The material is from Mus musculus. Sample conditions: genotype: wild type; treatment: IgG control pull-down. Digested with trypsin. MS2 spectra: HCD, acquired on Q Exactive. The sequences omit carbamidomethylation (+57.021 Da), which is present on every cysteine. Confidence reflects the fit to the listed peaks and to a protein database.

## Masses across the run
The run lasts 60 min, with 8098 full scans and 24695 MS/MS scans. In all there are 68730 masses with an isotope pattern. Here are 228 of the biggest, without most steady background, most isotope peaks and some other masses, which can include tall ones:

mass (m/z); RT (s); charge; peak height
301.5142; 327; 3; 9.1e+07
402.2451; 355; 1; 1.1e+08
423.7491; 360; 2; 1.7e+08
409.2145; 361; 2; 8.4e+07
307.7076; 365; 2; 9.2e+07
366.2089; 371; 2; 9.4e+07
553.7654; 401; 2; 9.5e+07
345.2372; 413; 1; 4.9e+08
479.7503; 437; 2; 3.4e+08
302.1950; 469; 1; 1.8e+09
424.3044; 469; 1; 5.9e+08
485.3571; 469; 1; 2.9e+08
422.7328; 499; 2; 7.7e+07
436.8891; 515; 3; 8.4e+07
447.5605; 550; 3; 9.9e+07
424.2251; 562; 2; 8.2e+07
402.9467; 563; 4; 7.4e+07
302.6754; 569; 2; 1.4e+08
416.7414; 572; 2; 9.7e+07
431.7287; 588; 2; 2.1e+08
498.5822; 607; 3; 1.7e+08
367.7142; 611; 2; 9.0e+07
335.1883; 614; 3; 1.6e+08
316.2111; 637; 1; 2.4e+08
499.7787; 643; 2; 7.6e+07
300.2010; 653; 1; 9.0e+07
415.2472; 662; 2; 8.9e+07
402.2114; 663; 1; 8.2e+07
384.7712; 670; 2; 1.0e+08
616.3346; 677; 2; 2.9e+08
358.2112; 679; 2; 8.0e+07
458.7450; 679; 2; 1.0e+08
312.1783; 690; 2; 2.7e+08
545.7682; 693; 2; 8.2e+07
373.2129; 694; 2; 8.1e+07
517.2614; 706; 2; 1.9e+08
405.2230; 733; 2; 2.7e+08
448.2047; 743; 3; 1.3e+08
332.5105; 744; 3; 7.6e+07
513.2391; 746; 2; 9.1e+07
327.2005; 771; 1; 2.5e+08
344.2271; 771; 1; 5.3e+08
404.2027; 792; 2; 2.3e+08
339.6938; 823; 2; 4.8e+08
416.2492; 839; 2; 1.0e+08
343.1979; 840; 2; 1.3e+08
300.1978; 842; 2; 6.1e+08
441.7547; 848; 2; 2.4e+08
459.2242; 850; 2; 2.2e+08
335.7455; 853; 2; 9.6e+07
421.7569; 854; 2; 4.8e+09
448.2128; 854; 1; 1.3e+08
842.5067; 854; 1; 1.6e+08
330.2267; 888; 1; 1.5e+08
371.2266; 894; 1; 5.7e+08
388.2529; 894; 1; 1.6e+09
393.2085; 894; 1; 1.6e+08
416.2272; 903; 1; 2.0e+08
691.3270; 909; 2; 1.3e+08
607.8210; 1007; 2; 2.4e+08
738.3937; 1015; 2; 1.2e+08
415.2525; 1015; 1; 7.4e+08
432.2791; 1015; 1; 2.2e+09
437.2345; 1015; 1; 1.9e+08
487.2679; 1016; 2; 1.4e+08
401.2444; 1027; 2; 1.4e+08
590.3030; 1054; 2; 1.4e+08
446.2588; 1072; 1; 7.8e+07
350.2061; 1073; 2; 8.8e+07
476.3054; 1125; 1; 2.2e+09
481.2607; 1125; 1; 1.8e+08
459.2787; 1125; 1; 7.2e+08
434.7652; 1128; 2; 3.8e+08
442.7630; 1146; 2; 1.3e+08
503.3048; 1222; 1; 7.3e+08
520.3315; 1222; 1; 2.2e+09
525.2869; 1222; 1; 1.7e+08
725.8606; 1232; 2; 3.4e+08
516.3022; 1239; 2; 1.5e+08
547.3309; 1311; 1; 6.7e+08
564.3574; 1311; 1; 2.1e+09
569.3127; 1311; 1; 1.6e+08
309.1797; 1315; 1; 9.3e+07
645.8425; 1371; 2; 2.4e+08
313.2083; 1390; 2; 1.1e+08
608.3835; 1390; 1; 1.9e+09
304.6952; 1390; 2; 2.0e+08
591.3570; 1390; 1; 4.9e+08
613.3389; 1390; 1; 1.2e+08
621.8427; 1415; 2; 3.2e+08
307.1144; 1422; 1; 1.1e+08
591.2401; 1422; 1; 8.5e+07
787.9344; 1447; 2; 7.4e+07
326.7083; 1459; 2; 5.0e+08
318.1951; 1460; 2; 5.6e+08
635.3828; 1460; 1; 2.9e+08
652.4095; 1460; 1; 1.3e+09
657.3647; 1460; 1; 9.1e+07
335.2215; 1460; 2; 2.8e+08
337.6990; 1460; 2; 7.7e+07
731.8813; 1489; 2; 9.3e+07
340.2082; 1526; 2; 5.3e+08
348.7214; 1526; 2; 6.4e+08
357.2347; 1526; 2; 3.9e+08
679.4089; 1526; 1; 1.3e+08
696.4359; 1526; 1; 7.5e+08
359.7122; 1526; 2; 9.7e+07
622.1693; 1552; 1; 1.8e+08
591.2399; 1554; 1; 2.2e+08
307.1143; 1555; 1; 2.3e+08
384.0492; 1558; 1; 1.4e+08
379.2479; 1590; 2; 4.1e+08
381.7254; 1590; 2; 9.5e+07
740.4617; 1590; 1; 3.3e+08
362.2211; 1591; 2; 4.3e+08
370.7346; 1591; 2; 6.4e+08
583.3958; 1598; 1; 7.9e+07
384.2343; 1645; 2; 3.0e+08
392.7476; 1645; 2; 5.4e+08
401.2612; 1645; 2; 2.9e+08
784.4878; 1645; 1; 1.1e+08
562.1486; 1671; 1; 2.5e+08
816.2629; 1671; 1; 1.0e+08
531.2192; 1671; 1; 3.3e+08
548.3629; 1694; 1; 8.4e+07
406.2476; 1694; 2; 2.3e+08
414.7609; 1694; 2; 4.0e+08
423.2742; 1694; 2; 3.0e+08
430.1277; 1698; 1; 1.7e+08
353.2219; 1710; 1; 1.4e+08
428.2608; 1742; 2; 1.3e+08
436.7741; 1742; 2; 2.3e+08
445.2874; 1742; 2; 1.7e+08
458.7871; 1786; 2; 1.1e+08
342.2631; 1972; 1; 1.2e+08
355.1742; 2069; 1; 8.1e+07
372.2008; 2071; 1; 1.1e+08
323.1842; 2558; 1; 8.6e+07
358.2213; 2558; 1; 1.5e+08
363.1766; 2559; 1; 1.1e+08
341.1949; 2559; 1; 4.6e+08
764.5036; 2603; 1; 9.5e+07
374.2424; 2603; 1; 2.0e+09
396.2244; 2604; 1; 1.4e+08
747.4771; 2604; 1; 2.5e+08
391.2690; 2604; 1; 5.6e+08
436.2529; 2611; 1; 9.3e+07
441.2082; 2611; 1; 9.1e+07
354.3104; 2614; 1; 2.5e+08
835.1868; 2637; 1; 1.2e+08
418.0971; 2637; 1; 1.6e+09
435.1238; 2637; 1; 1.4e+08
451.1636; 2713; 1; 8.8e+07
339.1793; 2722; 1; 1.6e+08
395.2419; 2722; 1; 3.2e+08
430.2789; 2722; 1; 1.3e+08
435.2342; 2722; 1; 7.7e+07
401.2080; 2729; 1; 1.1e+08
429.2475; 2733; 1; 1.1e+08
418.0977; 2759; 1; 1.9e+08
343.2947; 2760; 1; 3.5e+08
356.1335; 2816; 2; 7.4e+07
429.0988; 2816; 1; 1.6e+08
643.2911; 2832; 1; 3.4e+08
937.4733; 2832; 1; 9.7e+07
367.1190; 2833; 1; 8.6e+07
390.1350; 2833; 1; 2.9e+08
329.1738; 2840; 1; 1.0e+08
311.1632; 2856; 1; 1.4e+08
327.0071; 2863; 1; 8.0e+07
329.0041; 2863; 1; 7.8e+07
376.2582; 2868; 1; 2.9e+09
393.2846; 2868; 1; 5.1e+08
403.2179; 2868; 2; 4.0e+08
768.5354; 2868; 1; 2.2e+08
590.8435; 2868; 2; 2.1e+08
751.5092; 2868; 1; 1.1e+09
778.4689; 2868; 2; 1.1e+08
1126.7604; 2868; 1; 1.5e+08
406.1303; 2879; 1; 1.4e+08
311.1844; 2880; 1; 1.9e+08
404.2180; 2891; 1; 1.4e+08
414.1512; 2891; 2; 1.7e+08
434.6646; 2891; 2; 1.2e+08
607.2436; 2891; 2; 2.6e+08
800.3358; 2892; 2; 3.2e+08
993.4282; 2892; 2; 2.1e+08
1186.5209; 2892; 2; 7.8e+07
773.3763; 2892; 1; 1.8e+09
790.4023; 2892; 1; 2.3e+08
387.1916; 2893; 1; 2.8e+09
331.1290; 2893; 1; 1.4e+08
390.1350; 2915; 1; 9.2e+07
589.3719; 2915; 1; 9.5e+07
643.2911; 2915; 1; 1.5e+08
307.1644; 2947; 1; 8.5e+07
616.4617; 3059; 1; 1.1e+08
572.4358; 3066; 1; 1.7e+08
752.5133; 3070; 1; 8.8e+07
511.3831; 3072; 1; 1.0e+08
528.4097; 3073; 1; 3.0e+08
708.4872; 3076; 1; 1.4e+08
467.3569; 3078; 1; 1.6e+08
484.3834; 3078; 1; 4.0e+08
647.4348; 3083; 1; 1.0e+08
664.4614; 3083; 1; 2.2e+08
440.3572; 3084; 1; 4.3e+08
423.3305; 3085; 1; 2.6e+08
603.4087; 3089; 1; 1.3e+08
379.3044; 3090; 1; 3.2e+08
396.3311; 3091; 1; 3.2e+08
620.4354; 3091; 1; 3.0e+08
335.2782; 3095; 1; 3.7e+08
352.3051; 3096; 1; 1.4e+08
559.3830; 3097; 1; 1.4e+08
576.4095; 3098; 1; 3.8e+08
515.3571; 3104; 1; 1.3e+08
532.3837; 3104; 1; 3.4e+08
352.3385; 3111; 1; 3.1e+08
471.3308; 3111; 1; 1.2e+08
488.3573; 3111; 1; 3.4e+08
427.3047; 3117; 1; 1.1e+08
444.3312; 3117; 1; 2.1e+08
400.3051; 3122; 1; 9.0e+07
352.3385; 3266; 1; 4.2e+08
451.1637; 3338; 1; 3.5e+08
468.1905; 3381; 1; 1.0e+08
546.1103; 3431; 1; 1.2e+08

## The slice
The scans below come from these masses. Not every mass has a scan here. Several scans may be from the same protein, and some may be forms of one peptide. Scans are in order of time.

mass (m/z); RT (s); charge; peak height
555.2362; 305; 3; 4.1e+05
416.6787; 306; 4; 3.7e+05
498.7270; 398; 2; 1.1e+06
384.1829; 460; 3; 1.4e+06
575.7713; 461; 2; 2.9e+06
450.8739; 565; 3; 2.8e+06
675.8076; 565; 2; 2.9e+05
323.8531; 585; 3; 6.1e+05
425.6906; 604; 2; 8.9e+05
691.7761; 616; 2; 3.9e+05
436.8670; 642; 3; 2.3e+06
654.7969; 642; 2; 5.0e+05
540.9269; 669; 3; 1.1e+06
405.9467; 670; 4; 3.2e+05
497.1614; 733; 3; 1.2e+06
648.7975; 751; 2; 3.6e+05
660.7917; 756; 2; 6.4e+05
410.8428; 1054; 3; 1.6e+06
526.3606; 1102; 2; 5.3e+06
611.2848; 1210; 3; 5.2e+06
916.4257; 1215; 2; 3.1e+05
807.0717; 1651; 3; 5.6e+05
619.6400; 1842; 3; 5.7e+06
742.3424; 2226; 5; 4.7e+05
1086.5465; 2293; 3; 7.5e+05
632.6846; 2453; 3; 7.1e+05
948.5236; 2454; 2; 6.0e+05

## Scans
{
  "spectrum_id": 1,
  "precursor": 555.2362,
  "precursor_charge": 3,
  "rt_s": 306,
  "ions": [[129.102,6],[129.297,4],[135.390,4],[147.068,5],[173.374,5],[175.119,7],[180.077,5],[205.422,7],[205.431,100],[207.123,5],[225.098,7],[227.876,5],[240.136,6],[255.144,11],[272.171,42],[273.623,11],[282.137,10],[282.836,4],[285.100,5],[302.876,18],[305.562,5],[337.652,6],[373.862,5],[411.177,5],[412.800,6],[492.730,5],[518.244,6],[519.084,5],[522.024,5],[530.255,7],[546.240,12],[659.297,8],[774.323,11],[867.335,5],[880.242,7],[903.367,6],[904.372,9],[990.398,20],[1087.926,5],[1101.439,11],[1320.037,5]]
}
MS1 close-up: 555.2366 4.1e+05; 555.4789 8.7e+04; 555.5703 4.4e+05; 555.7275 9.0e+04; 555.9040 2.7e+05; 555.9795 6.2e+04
Match: HSSPHQSEDEEEPR
Estimated confidence: 0.99
Close rivals: none found
Source protein: Glycogen [starch] synthase, muscle (Gys1, Q9Z1E4)
Marked peaks:
y1 175.119
y2 272.171
y4 530.255
y5 659.297
y6 774.323
y7 903.367
y8 990.398
b2 225.098
b5 546.240
b5²⁺ 273.623
b6²⁺ 337.652
y2-NH3 255.144
y9-NH3 1101.439
a5 518.244

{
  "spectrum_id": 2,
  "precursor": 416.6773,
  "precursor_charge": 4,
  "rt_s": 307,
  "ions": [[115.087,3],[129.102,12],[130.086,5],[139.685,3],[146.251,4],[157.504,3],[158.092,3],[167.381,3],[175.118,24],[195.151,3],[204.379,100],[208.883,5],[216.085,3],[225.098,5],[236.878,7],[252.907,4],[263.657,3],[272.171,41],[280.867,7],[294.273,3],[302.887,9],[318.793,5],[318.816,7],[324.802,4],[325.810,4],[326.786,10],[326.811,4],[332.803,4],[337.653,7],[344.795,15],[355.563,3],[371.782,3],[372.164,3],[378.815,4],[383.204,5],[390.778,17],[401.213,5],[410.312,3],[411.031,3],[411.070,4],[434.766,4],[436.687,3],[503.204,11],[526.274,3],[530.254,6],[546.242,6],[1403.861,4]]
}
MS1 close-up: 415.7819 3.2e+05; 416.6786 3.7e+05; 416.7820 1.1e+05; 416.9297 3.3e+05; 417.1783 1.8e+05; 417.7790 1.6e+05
Same neutral mass as scan 1, in a different charge state and at about the same time. The peaks in common include that scan's b2, b5, b6²⁺, y1, y2 and y4.
Match: HSSPHQSEDEEEPR
Estimated confidence: 0.99
Close rivals: none found
Source protein: Glycogen [starch] synthase, muscle (Gys1, Q9Z1E4)
Marked peaks:
y1 175.118
y2 272.171
y3 401.213
y4 530.254
b2 225.098
b5 546.242
b6²⁺ 337.653
b9²⁺ 503.204
b10³⁺ 378.815
y1-NH3 158.092
y3-H2O 383.204
b7-H2O²⁺ 372.164
b8-H2O²⁺ 436.687

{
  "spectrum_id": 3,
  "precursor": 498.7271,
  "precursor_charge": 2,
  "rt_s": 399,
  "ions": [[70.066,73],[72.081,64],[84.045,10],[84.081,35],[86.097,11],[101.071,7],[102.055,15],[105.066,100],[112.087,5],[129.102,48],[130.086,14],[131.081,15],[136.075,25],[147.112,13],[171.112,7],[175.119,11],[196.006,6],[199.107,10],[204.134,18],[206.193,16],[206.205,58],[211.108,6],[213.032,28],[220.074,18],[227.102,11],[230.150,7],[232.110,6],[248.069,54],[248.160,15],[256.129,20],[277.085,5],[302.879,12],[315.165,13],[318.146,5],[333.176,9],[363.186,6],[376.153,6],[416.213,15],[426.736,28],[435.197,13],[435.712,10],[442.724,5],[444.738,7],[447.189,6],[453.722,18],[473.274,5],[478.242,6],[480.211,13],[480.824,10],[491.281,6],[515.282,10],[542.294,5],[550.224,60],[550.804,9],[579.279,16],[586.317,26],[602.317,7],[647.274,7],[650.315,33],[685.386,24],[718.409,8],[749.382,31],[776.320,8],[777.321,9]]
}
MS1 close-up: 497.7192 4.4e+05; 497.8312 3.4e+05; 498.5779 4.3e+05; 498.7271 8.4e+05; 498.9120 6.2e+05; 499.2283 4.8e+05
Match: SCVAVM(ox)EGK
Estimated confidence: 0.99
Close rivals: none found
Source protein: Stress-70 protein, mitochondrial (Hspa9, P38647)
Marked peaks:
y1 147.112
y2 204.134
y3 333.176
y4 480.211
y5 579.279
y6 650.315
y7 749.382
b2 248.069
y1-H2O 129.102
y1-NH3 130.086
y3-H2O 315.165
y4-CH4SO 416.213
y5-CH4SO 515.282
y6-CH4SO 586.317
y7-CH4SO 685.386
a2 220.074
internal AVM(ox) 318.146
internal VM(ox)E 376.153
internal AVM(ox)E 447.189
immonium V 72.081
immonium E-H2O 84.045
immonium K-NH3 84.081
immonium E 102.055

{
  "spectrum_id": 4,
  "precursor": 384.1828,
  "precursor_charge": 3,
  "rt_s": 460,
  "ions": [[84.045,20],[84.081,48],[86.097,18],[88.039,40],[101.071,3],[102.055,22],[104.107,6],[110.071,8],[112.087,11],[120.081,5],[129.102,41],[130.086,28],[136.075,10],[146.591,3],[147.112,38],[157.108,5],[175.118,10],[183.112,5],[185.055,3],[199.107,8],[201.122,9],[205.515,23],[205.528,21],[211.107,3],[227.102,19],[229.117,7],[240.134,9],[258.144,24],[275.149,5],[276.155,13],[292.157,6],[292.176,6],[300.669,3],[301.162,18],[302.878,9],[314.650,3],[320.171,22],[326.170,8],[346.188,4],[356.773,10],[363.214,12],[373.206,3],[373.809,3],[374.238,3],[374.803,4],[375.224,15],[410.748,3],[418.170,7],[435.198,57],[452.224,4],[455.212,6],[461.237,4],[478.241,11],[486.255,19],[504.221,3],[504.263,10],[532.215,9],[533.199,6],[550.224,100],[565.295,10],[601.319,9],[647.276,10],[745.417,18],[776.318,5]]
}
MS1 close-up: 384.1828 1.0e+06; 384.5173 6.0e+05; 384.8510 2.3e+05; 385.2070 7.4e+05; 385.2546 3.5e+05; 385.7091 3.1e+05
Match: RYDDPEVQ(deam)K
Estimated confidence: 0.99
Close rivals: none found
Source protein: Stress-70 protein, mitochondrial (Hspa9, P38647)
Marked peaks:
y1 147.112
y2 276.155
y3 375.224
y4 504.263
y5 601.319
y5²⁺ 301.162
b2 320.171
b3 435.198
b4 550.224
b5 647.276
b6 776.318
y1-H2O 129.102
y1-NH3 130.086
y2-H2O 258.144
y4-H2O 486.255
y5-H2O²⁺ 292.157
b3-NH3 418.170
b4-H2O 532.215
b4-NH3 533.199
a2 292.176
internal PE-CO 199.107
internal EV-CO 201.122
internal EV-H2O 211.107
internal PE 227.102
internal EV 229.117
internal PEV 326.170
internal PEVQ(deam) 455.212
immonium E-H2O 84.045
immonium K-NH3 84.081
immonium D 88.039
immonium E 102.055
immonium R-NH3 112.087
immonium Y 136.075

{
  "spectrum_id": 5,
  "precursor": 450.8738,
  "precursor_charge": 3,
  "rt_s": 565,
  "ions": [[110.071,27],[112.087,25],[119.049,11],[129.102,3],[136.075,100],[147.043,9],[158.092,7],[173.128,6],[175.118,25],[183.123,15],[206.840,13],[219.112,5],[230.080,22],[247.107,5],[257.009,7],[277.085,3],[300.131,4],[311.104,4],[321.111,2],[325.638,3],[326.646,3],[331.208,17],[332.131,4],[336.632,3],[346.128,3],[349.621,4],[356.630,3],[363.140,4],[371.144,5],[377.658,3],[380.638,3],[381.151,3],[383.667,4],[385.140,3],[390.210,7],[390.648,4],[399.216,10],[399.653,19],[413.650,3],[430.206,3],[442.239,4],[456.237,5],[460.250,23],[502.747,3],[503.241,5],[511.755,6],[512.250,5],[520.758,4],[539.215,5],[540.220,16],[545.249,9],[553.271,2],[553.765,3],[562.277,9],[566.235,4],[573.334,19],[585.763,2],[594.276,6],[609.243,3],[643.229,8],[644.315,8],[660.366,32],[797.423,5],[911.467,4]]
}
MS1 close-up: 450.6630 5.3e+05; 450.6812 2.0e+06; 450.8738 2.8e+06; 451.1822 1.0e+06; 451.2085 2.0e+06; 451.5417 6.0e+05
Match: YM(ox)ENHSIEGVR
Estimated confidence: 0.99
Close rivals: none found
Source protein: Pre-mRNA-processing factor 39 (Prpf39, Q8K2Z2)
Marked peaks:
y1 175.118
y3 331.208
y4 460.250
y5 573.334
y6 660.366
y7 797.423
y7²⁺ 399.216
y8 911.467
y8²⁺ 456.237
y9²⁺ 520.758
y10²⁺ 594.276
b2 311.104
b5²⁺ 346.128
b9²⁺ 539.215
y1-NH3 158.092
y4-H2O 442.239
y7-H2O²⁺ 390.210
y9-H2O²⁺ 511.755
y9-NH3²⁺ 512.250
y10-CH4SO²⁺ 562.277
y10-NH3²⁺ 585.763
b2-CH4SO 247.107
b6-H2O²⁺ 380.638
internal M(ox)E 277.085
internal ENH-H2O 363.140
internal ENH 381.151
immonium H 110.071
immonium R-NH3 112.087
immonium Y 136.075

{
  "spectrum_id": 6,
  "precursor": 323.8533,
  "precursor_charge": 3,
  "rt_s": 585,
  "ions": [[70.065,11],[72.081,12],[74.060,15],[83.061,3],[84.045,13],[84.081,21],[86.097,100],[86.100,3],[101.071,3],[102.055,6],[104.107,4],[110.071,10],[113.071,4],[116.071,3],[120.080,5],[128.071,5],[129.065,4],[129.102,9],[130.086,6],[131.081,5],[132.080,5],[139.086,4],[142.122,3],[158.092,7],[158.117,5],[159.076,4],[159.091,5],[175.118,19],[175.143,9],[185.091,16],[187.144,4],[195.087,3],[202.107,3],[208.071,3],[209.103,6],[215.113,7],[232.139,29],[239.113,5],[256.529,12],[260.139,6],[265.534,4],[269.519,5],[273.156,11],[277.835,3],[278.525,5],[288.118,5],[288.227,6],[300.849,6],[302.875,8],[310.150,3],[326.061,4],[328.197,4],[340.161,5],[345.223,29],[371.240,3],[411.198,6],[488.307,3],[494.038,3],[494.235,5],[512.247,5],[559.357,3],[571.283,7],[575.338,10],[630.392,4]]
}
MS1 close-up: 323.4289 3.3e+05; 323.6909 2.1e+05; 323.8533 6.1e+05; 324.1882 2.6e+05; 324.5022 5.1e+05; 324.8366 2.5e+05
Match: TTHATLLGR
Estimated confidence: 0.99
Close rivals: none found
Source protein: Glycogen [starch] synthase, muscle (Gys1, Q9Z1E4) (or a close relative)
Marked peaks:
y1 175.118
y2 232.139
y3 345.223
y5 559.357
y6 630.392
b3 340.161
b4 411.198
b5 512.247
y1-NH3 158.092
y2-NH3 215.113
y3-NH3 328.197
b2-H2O 185.091
b5-H2O 494.235
a1 74.060
internal HA 209.103
internal TH 239.113
internal THA 310.150
immonium L/I 86.097
immonium H 110.071

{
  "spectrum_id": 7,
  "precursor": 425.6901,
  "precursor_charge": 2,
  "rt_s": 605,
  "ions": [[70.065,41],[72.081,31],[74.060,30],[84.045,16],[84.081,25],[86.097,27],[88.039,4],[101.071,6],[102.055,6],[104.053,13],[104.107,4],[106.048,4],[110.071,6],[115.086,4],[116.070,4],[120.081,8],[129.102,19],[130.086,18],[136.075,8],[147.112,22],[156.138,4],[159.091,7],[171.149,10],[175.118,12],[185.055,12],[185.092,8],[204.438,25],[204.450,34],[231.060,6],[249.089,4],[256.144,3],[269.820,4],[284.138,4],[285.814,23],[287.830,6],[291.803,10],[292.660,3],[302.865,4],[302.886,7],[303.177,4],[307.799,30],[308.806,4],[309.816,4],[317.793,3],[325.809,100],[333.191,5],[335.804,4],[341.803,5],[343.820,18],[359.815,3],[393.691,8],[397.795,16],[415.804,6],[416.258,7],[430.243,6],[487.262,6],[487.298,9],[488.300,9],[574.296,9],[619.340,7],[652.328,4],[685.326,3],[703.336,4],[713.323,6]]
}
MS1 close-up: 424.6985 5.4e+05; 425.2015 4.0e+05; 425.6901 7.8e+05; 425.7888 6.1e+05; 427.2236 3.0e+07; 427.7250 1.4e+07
Match: M(ox)ESGPWK
Estimated confidence: 0.99
Close rivals: none found
Source protein: Small ribosomal subunit protein mS39 (Ptcd3, Q14C51)
Marked peaks:
y1 147.112
y2 333.191
y3 430.243
y4 487.262
y5 574.296
y6 703.336
y1-H2O 129.102
y1-NH3 130.086
y6-H2O 685.326
a2 249.089
parent-CH4SO²⁺ 393.691
immonium P 70.065
immonium E-H2O 84.045
immonium K-NH3 84.081
immonium E 102.055
immonium M 104.053
immonium W 159.091

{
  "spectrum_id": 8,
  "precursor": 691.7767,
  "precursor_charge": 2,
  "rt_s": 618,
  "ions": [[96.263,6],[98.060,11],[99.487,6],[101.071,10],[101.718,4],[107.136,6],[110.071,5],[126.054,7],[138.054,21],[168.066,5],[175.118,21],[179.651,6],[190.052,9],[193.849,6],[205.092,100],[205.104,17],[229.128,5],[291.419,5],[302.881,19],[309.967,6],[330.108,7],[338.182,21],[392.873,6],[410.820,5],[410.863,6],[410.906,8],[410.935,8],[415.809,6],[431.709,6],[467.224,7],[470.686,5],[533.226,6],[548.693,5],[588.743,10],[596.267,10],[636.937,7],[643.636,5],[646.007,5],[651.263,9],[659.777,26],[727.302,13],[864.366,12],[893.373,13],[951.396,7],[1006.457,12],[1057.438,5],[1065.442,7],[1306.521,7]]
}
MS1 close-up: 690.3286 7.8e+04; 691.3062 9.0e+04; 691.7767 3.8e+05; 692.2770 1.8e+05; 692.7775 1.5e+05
Match: (ac)-M(ox)QNSHMEEYR
Estimated confidence: 0.99
Close rivals: none found
Source protein: Pre-mRNA-processing factor 39 (Prpf39, Q8K2Z2)
Marked peaks:
y1 175.118
y2 338.182
y3 467.224
y4 596.267
y5 727.302
y6 864.366
y7 951.396
y8 1065.442
y8²⁺ 533.226
b1 190.052
y9-NH3²⁺ 588.743
parent-CH4SO²⁺ 659.777
immonium Q 101.071
immonium H 110.071

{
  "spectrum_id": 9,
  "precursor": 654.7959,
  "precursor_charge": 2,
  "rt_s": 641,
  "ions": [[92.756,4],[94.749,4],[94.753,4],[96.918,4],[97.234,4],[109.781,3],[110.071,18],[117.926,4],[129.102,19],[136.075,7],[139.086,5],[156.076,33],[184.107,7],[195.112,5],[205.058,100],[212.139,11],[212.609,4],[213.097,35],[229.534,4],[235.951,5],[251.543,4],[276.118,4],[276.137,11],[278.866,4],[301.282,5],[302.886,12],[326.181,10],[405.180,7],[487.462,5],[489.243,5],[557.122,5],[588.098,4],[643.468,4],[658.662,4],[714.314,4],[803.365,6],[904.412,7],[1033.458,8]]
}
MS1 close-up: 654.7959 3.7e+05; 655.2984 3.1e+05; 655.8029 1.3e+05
Match: M(ox)KETAENYLGH
Estimated confidence: 0.99
Close rivals: none found
Source protein: Stress-70 protein, mitochondrial (Hspa9, P38647)
Marked peaks:
y1 156.076
y2 213.097
y3 326.181
y4 489.243
y7 803.365
y8 904.412
y9 1033.458
b2 276.137
b3 405.180
y6-H2O 714.314
b2-CH4SO 212.139
immonium H 110.071
immonium Y 136.075

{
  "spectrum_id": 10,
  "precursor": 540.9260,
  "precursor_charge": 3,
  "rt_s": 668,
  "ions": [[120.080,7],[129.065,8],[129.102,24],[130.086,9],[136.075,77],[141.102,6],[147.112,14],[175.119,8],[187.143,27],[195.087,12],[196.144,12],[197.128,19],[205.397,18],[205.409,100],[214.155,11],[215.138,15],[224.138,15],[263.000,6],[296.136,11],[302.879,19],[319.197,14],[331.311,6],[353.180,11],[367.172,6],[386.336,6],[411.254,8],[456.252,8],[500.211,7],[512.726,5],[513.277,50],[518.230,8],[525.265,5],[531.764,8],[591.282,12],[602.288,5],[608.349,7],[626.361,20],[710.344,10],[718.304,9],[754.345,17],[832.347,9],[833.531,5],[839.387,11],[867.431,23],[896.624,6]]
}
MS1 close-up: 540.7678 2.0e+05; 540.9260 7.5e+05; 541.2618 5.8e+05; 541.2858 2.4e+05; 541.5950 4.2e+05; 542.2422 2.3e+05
Match: (fo)-MKETAENYLGHTAK
Estimated confidence: 0.85
Close rivals: none found
Source protein: Stress-70 protein, mitochondrial (Hspa9, P38647)
Marked peaks:
y1 147.112
y3 319.197
y4 456.252
y5 513.277
y6 626.361
b4 518.230
b6 718.304
b7 832.347
y1-H2O 129.102
y1-NH3 130.086
y6-H2O 608.349
b4-H2O 500.211
internal GHT 296.136
internal GHTA 367.172
immonium Y 136.075

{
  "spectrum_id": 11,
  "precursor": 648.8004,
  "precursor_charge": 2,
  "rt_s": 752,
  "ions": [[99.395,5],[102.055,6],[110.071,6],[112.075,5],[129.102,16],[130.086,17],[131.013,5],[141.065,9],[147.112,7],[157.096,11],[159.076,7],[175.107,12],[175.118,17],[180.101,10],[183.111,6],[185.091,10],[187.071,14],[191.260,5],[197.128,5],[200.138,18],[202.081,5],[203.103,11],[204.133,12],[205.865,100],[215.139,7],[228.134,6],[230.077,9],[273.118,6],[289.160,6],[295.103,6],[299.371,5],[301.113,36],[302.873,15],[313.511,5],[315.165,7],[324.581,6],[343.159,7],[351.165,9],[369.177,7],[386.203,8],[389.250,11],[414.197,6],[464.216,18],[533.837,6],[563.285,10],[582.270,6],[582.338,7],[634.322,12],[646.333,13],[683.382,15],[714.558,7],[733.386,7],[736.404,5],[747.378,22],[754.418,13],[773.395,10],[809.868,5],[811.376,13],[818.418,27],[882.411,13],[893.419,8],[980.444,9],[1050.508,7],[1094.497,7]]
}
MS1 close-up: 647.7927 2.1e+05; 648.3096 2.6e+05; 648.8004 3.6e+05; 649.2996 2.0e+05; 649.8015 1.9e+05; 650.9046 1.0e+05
Match: TTNSCVAVMEGK
Estimated confidence: 0.99
Close rivals: none found
Source protein: Stress-70 protein, mitochondrial (Hspa9, P38647)
Marked peaks:
y1 147.112
y2 204.133
y4 464.216
y5 563.285
y6 634.322
y7 733.386
y8 893.419
y9 980.444
y10 1094.497
b2 203.103
y1-H2O 129.102
y1-NH3 130.086
y3-H2O 315.165
b2-H2O 185.091
a2 175.107
immonium E 102.055

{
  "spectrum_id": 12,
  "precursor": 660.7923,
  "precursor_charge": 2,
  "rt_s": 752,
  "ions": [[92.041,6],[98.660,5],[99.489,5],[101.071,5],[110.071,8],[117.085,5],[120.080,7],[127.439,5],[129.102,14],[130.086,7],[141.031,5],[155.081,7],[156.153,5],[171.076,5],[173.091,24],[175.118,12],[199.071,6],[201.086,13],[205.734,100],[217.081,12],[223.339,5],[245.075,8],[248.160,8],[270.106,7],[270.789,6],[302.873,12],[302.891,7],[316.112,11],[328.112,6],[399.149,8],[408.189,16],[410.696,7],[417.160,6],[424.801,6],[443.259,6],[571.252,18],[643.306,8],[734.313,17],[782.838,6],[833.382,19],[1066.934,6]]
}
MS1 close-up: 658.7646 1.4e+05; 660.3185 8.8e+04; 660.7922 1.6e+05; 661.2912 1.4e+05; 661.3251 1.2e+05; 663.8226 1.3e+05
Match: unidentified

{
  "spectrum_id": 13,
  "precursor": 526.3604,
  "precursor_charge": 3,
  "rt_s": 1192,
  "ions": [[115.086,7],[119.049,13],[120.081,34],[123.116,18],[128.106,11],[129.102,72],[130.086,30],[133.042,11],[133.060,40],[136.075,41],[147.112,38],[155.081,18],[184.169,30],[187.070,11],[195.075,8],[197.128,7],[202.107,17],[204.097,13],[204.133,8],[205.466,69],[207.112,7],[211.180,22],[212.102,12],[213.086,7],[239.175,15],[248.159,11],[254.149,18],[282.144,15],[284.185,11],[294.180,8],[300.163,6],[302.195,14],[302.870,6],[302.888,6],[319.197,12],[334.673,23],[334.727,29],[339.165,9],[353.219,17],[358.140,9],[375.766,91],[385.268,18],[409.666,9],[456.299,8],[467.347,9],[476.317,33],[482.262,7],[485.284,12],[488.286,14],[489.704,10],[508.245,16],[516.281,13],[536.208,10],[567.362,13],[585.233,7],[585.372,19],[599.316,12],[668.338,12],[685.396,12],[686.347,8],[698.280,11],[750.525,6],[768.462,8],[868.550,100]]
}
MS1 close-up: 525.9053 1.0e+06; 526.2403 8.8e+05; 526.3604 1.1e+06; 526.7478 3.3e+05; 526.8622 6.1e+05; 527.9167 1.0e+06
Match: unknown

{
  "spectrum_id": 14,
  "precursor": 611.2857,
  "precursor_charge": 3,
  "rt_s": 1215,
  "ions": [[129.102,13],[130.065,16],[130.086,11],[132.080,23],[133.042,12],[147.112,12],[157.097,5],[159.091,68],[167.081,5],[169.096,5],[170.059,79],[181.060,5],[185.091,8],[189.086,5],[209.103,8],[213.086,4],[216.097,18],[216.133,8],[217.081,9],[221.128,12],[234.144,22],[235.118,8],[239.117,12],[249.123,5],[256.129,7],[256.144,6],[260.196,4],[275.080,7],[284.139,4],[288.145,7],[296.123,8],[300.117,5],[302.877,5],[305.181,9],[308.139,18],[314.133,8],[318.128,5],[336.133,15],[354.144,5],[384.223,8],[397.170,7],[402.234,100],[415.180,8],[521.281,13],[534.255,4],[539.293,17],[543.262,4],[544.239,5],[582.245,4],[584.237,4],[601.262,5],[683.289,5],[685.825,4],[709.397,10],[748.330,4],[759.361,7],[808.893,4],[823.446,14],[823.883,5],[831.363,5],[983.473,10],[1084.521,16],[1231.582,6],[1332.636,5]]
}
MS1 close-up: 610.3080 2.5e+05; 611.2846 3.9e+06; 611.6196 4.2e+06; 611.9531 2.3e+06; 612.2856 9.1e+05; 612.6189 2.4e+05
Match: SQVFSISGGQSDQGYGSK
Estimated confidence: 0.90
Close rivals: none found
Source protein: DENN domain-containing protein 4C (Dennd4c, A6H8H2)
Marked peaks:
y1 147.112
y2 234.144
y5²⁺ 256.129
b2 216.097
y1-H2O 129.102
y1-NH3 130.086
y2-H2O 216.133

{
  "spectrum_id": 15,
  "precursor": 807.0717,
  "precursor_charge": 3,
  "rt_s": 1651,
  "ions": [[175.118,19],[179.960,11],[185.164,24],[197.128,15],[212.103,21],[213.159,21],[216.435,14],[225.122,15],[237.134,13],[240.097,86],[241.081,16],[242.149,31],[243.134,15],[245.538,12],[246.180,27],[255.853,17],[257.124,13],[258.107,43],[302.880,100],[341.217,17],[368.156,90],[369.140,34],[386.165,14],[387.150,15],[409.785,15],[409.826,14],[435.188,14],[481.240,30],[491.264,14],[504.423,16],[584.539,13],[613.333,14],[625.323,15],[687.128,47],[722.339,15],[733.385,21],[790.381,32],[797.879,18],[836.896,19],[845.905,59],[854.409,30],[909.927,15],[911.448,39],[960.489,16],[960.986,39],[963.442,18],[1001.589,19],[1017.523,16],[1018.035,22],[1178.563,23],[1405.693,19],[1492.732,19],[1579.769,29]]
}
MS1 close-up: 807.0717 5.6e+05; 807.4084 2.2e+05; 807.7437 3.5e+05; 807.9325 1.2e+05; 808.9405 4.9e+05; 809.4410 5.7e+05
Match: EQQIVIQ(deam)SSGGLSKDDIENMVK
Estimated confidence: 0.80
Close rivals: none found
Source protein: Stress-70 protein, mitochondrial (Hspa9, P38647), if the peptide is right
Marked peaks:
y2 246.180
y4 491.264
y6 733.385
y8 963.442
y10 1178.563
y13 1405.693
y14 1492.732
y15 1579.769
y15²⁺ 790.381
y17²⁺ 911.448
y18²⁺ 960.986
y19²⁺ 1017.523
b2 258.107
b3 386.165
y16-H2O²⁺ 845.905
b2-H2O 240.097
b2-NH3 241.081
b3-H2O 368.156
b3-NH3 369.140
b4-H2O 481.240
internal IV-CO 185.164
internal IV 213.159
internal QI 242.149
internal IQ(deam) 243.134
internal QQ 257.124
internal QIV 341.217

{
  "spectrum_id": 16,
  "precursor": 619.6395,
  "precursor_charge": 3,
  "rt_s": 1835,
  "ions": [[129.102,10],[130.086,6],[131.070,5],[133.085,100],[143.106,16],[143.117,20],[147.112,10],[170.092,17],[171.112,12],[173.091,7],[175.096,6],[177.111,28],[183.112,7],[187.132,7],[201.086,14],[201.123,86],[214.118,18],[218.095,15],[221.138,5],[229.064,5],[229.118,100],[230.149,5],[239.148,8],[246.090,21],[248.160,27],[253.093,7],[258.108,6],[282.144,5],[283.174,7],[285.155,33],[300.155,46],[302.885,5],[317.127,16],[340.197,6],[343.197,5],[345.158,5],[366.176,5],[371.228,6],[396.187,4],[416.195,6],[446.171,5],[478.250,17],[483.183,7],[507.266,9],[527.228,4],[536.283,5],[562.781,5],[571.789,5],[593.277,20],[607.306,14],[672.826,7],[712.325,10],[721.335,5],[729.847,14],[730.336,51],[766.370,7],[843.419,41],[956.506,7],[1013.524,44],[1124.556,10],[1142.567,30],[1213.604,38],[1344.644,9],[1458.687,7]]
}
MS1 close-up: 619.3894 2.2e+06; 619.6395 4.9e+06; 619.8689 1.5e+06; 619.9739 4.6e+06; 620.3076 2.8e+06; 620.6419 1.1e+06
Match: VEAVNMAEGIIHDTETK
Estimated confidence: 0.99
Close rivals: none found
Source protein: Stress-70 protein, mitochondrial (Hspa9, P38647)
Marked peaks:
y1 147.112
y2 248.160
y4 478.250
y5 593.277
y6 730.336
y7 843.419
y8 956.506
y9 1013.524
y9²⁺ 507.266
y10 1142.567
y10²⁺ 571.789
y11 1213.604
y11²⁺ 607.306
y12 1344.644
y12²⁺ 672.826
y13 1458.687
y13²⁺ 729.847
b2 229.118
b3 300.155
y1-H2O 129.102
y1-NH3 130.086
y2-H2O 230.149
y6-H2O 712.325
y10-H2O 1124.556
y10-H2O²⁺ 562.781
y13-NH3²⁺ 721.335
b3-H2O 282.144
a2 201.123
internal AV-CO 143.117
internal AV 171.112
internal EA-CO 173.091
internal EA 201.086
internal VN 214.118
internal NM-CO 218.095
internal NM 246.090
internal HD 253.093
internal AEG 258.108
internal AVN 285.155
internal NMA 317.127
internal VNM 345.158
internal IHD 366.176
internal AVNM 416.195
internal NMAE 446.171
internal HDTE 483.183

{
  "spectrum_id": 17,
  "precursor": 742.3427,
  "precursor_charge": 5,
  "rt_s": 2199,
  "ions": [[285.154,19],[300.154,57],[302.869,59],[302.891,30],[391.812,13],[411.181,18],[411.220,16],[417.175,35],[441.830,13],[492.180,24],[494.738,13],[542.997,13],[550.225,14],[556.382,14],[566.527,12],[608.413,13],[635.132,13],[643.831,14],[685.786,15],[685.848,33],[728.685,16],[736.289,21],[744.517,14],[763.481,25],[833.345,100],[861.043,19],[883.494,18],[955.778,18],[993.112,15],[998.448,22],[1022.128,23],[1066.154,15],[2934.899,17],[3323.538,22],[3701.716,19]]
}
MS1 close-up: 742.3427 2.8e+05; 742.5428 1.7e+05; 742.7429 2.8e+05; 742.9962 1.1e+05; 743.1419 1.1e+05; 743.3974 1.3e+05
Match: VEAVNMAEGIIHDTETKM(ox)EEFKDQLPADECNK
Estimated confidence: 0.30
Close rivals: VEAVNM(ox)AEGIIHDTETKMEEFKDQLPADECNK (confidence 0.30)
Source protein: Stress-70 protein, mitochondrial (Hspa9, P38647), if the peptide is right
Marked peaks, taking the likeliest candidate:
y4 550.225
y6 736.289
y7 833.345
y7²⁺ 417.175
y21³⁺ 861.043
y25³⁺ 998.448
y26³⁺ 1022.128
b3 300.154
internal AVN 285.154

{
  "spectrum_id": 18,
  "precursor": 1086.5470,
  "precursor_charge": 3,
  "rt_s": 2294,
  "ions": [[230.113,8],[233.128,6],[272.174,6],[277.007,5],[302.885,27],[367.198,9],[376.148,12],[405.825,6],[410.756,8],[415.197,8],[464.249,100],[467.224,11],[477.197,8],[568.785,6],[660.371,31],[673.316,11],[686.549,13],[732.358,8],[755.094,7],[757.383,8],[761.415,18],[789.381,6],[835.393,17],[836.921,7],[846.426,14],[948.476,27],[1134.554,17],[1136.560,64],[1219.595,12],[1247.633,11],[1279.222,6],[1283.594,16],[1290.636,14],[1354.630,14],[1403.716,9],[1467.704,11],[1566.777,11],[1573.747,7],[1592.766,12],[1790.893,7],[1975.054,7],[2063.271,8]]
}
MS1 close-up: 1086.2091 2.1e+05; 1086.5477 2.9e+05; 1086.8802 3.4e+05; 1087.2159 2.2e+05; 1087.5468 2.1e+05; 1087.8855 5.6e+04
Match: VEHTPDGVLWLDTQVVLAM(ox)PYDTPVPGYK at M+1
Estimated confidence: 0.45
Close rivals: VEHTPDGVLWLDTQ(deam)VVLAM(ox)PYDTPVPGYK (confidence 0.45)
Source protein: Glycogen phosphorylase, brain form (Pygb, Q8CI94)
Marked peaks, taking the likeliest candidate:
y3 367.198
y4 464.249
y6 660.371
y7 761.415
y10 1136.560
y10²⁺ 568.785
y11 1283.594
y12 1354.630
y13 1467.704
y14 1566.777
b4 467.224
b8 835.393
b9 948.476
b10 1134.554
b11 1247.633
b13²⁺ 732.358
y11-CH4SO 1219.595
y12-CH4SO 1290.636
y13-CH4SO 1403.716
b14-H2O 1573.747
b15-H2O²⁺ 836.921
internal TQ 230.113
internal PYD 376.148
internal WLD 415.197
internal PYDT 477.197
internal PYDTPV 673.316

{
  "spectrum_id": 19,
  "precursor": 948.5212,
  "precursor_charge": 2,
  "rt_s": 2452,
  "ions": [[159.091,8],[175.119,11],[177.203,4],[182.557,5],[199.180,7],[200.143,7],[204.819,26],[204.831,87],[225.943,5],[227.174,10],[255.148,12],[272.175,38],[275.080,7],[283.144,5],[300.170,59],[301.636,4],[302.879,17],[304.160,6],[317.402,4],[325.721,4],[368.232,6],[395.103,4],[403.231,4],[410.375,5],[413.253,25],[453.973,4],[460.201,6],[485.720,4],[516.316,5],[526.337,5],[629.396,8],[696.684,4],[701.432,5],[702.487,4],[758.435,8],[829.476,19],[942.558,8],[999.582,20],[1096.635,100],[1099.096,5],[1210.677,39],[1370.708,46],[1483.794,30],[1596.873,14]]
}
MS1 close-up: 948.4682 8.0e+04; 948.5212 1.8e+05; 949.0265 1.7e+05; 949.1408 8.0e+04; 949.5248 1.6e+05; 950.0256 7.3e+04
Match: WLLLCNPGLAEIIVER
Estimated confidence: 0.99
Close rivals: none found
Source protein: Glycogen phosphorylase, brain form (Pygb, Q8CI94)
Marked peaks:
y1 175.119
y2 304.160
y3 403.231
y4 516.316
y5 629.396
y6 758.435
y7 829.476
y8 942.558
y9 999.582
y10 1096.635
y11 1210.677
y12 1370.708
y13 1483.794
y14 1596.873
b2 300.170
b3 413.253
b4 526.337
a2 272.175
internal LL-CO 199.180
internal LL 227.174
internal CN 275.080
immonium W 159.091

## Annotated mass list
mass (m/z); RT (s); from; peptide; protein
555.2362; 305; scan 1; HSSPHQSEDEEEPR; Gys1
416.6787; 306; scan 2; HSSPHQSEDEEEPR; Gys1
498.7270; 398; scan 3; SCVAVM(ox)EGK; Hspa9
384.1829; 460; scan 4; RYDDPEVQ(deam)K; Hspa9
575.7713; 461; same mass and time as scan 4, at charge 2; RYDDPEVQ(deam)K; Hspa9
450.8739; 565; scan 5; YM(ox)ENHSIEGVR; Prpf39
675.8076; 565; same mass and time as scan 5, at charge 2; YM(ox)ENHSIEGVR; Prpf39
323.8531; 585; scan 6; TTHATLLGR; Gys1 (or a close relative)
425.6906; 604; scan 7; M(ox)ESGPWK; Ptcd3
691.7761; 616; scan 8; (ac)-M(ox)QNSHMEEYR; Prpf39
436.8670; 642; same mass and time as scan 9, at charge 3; M(ox)KETAENYLGH; Hspa9
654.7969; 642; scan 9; M(ox)KETAENYLGH; Hspa9
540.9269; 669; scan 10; (fo)-MKETAENYLGHTAK; Hspa9
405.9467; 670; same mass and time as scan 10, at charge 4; (fo)-MKETAENYLGHTAK; Hspa9
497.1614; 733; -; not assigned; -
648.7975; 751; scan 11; TTNSCVAVMEGK; Hspa9
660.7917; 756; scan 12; not assigned; -
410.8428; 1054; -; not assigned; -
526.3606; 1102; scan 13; not assigned; -
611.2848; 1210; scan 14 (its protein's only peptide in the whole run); SQVFSISGGQSDQGYGSK; Dennd4c (rests on one peptide)
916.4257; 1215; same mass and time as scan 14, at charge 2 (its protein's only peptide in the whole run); SQVFSISGGQSDQGYGSK; Dennd4c (rests on one peptide)
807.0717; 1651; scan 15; EQQIVIQ(deam)SSGGLSKDDIENMVK (uncertain); Hspa9, if the peptide is right
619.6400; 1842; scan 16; VEAVNMAEGIIHDTETK; Hspa9
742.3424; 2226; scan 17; VEAVNMAEGIIHDTETKM(ox)EEFKDQLPADECNK (only a guess); Hspa9, if the peptide is right
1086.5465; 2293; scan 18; VEHTPDGVLWLDTQVVLAM(ox)PYDTPVPGYK at M+1 (uncertain); Pygb
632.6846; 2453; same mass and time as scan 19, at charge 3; WLLLCNPGLAEIIVER; Pygb
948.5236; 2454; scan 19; WLLLCNPGLAEIIVER; Pygb

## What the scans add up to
- Scans 1, 2 and 6: 2 peptides of Glycogen [starch] synthase, muscle (Gys1, Q9Z1E4). These scans cover residues 203-211 and 651-664 of its 738 residues. 1 of the peptides could also come from a close relative.
- Scans 3, 4, 9, 10, 11 and 16: 6 peptides of Stress-70 protein, mitochondrial (Hspa9, P38647). These scans cover residues 62-73, 127-135, 174-187 and 579-595 of its 679 residues. Scans 15 and 17 may belong here too.
- Scans 5 and 8: 2 peptides of Pre-mRNA-processing factor 39 (Prpf39, Q8K2Z2). These scans cover residues 1-10 and 394-404 of its 665 residues.
- Scans 18 and 19: 2 peptides of Glycogen phosphorylase, brain form (Pygb, Q8CI94). These scans cover residues 207-235 and 492-507 of its 843 residues.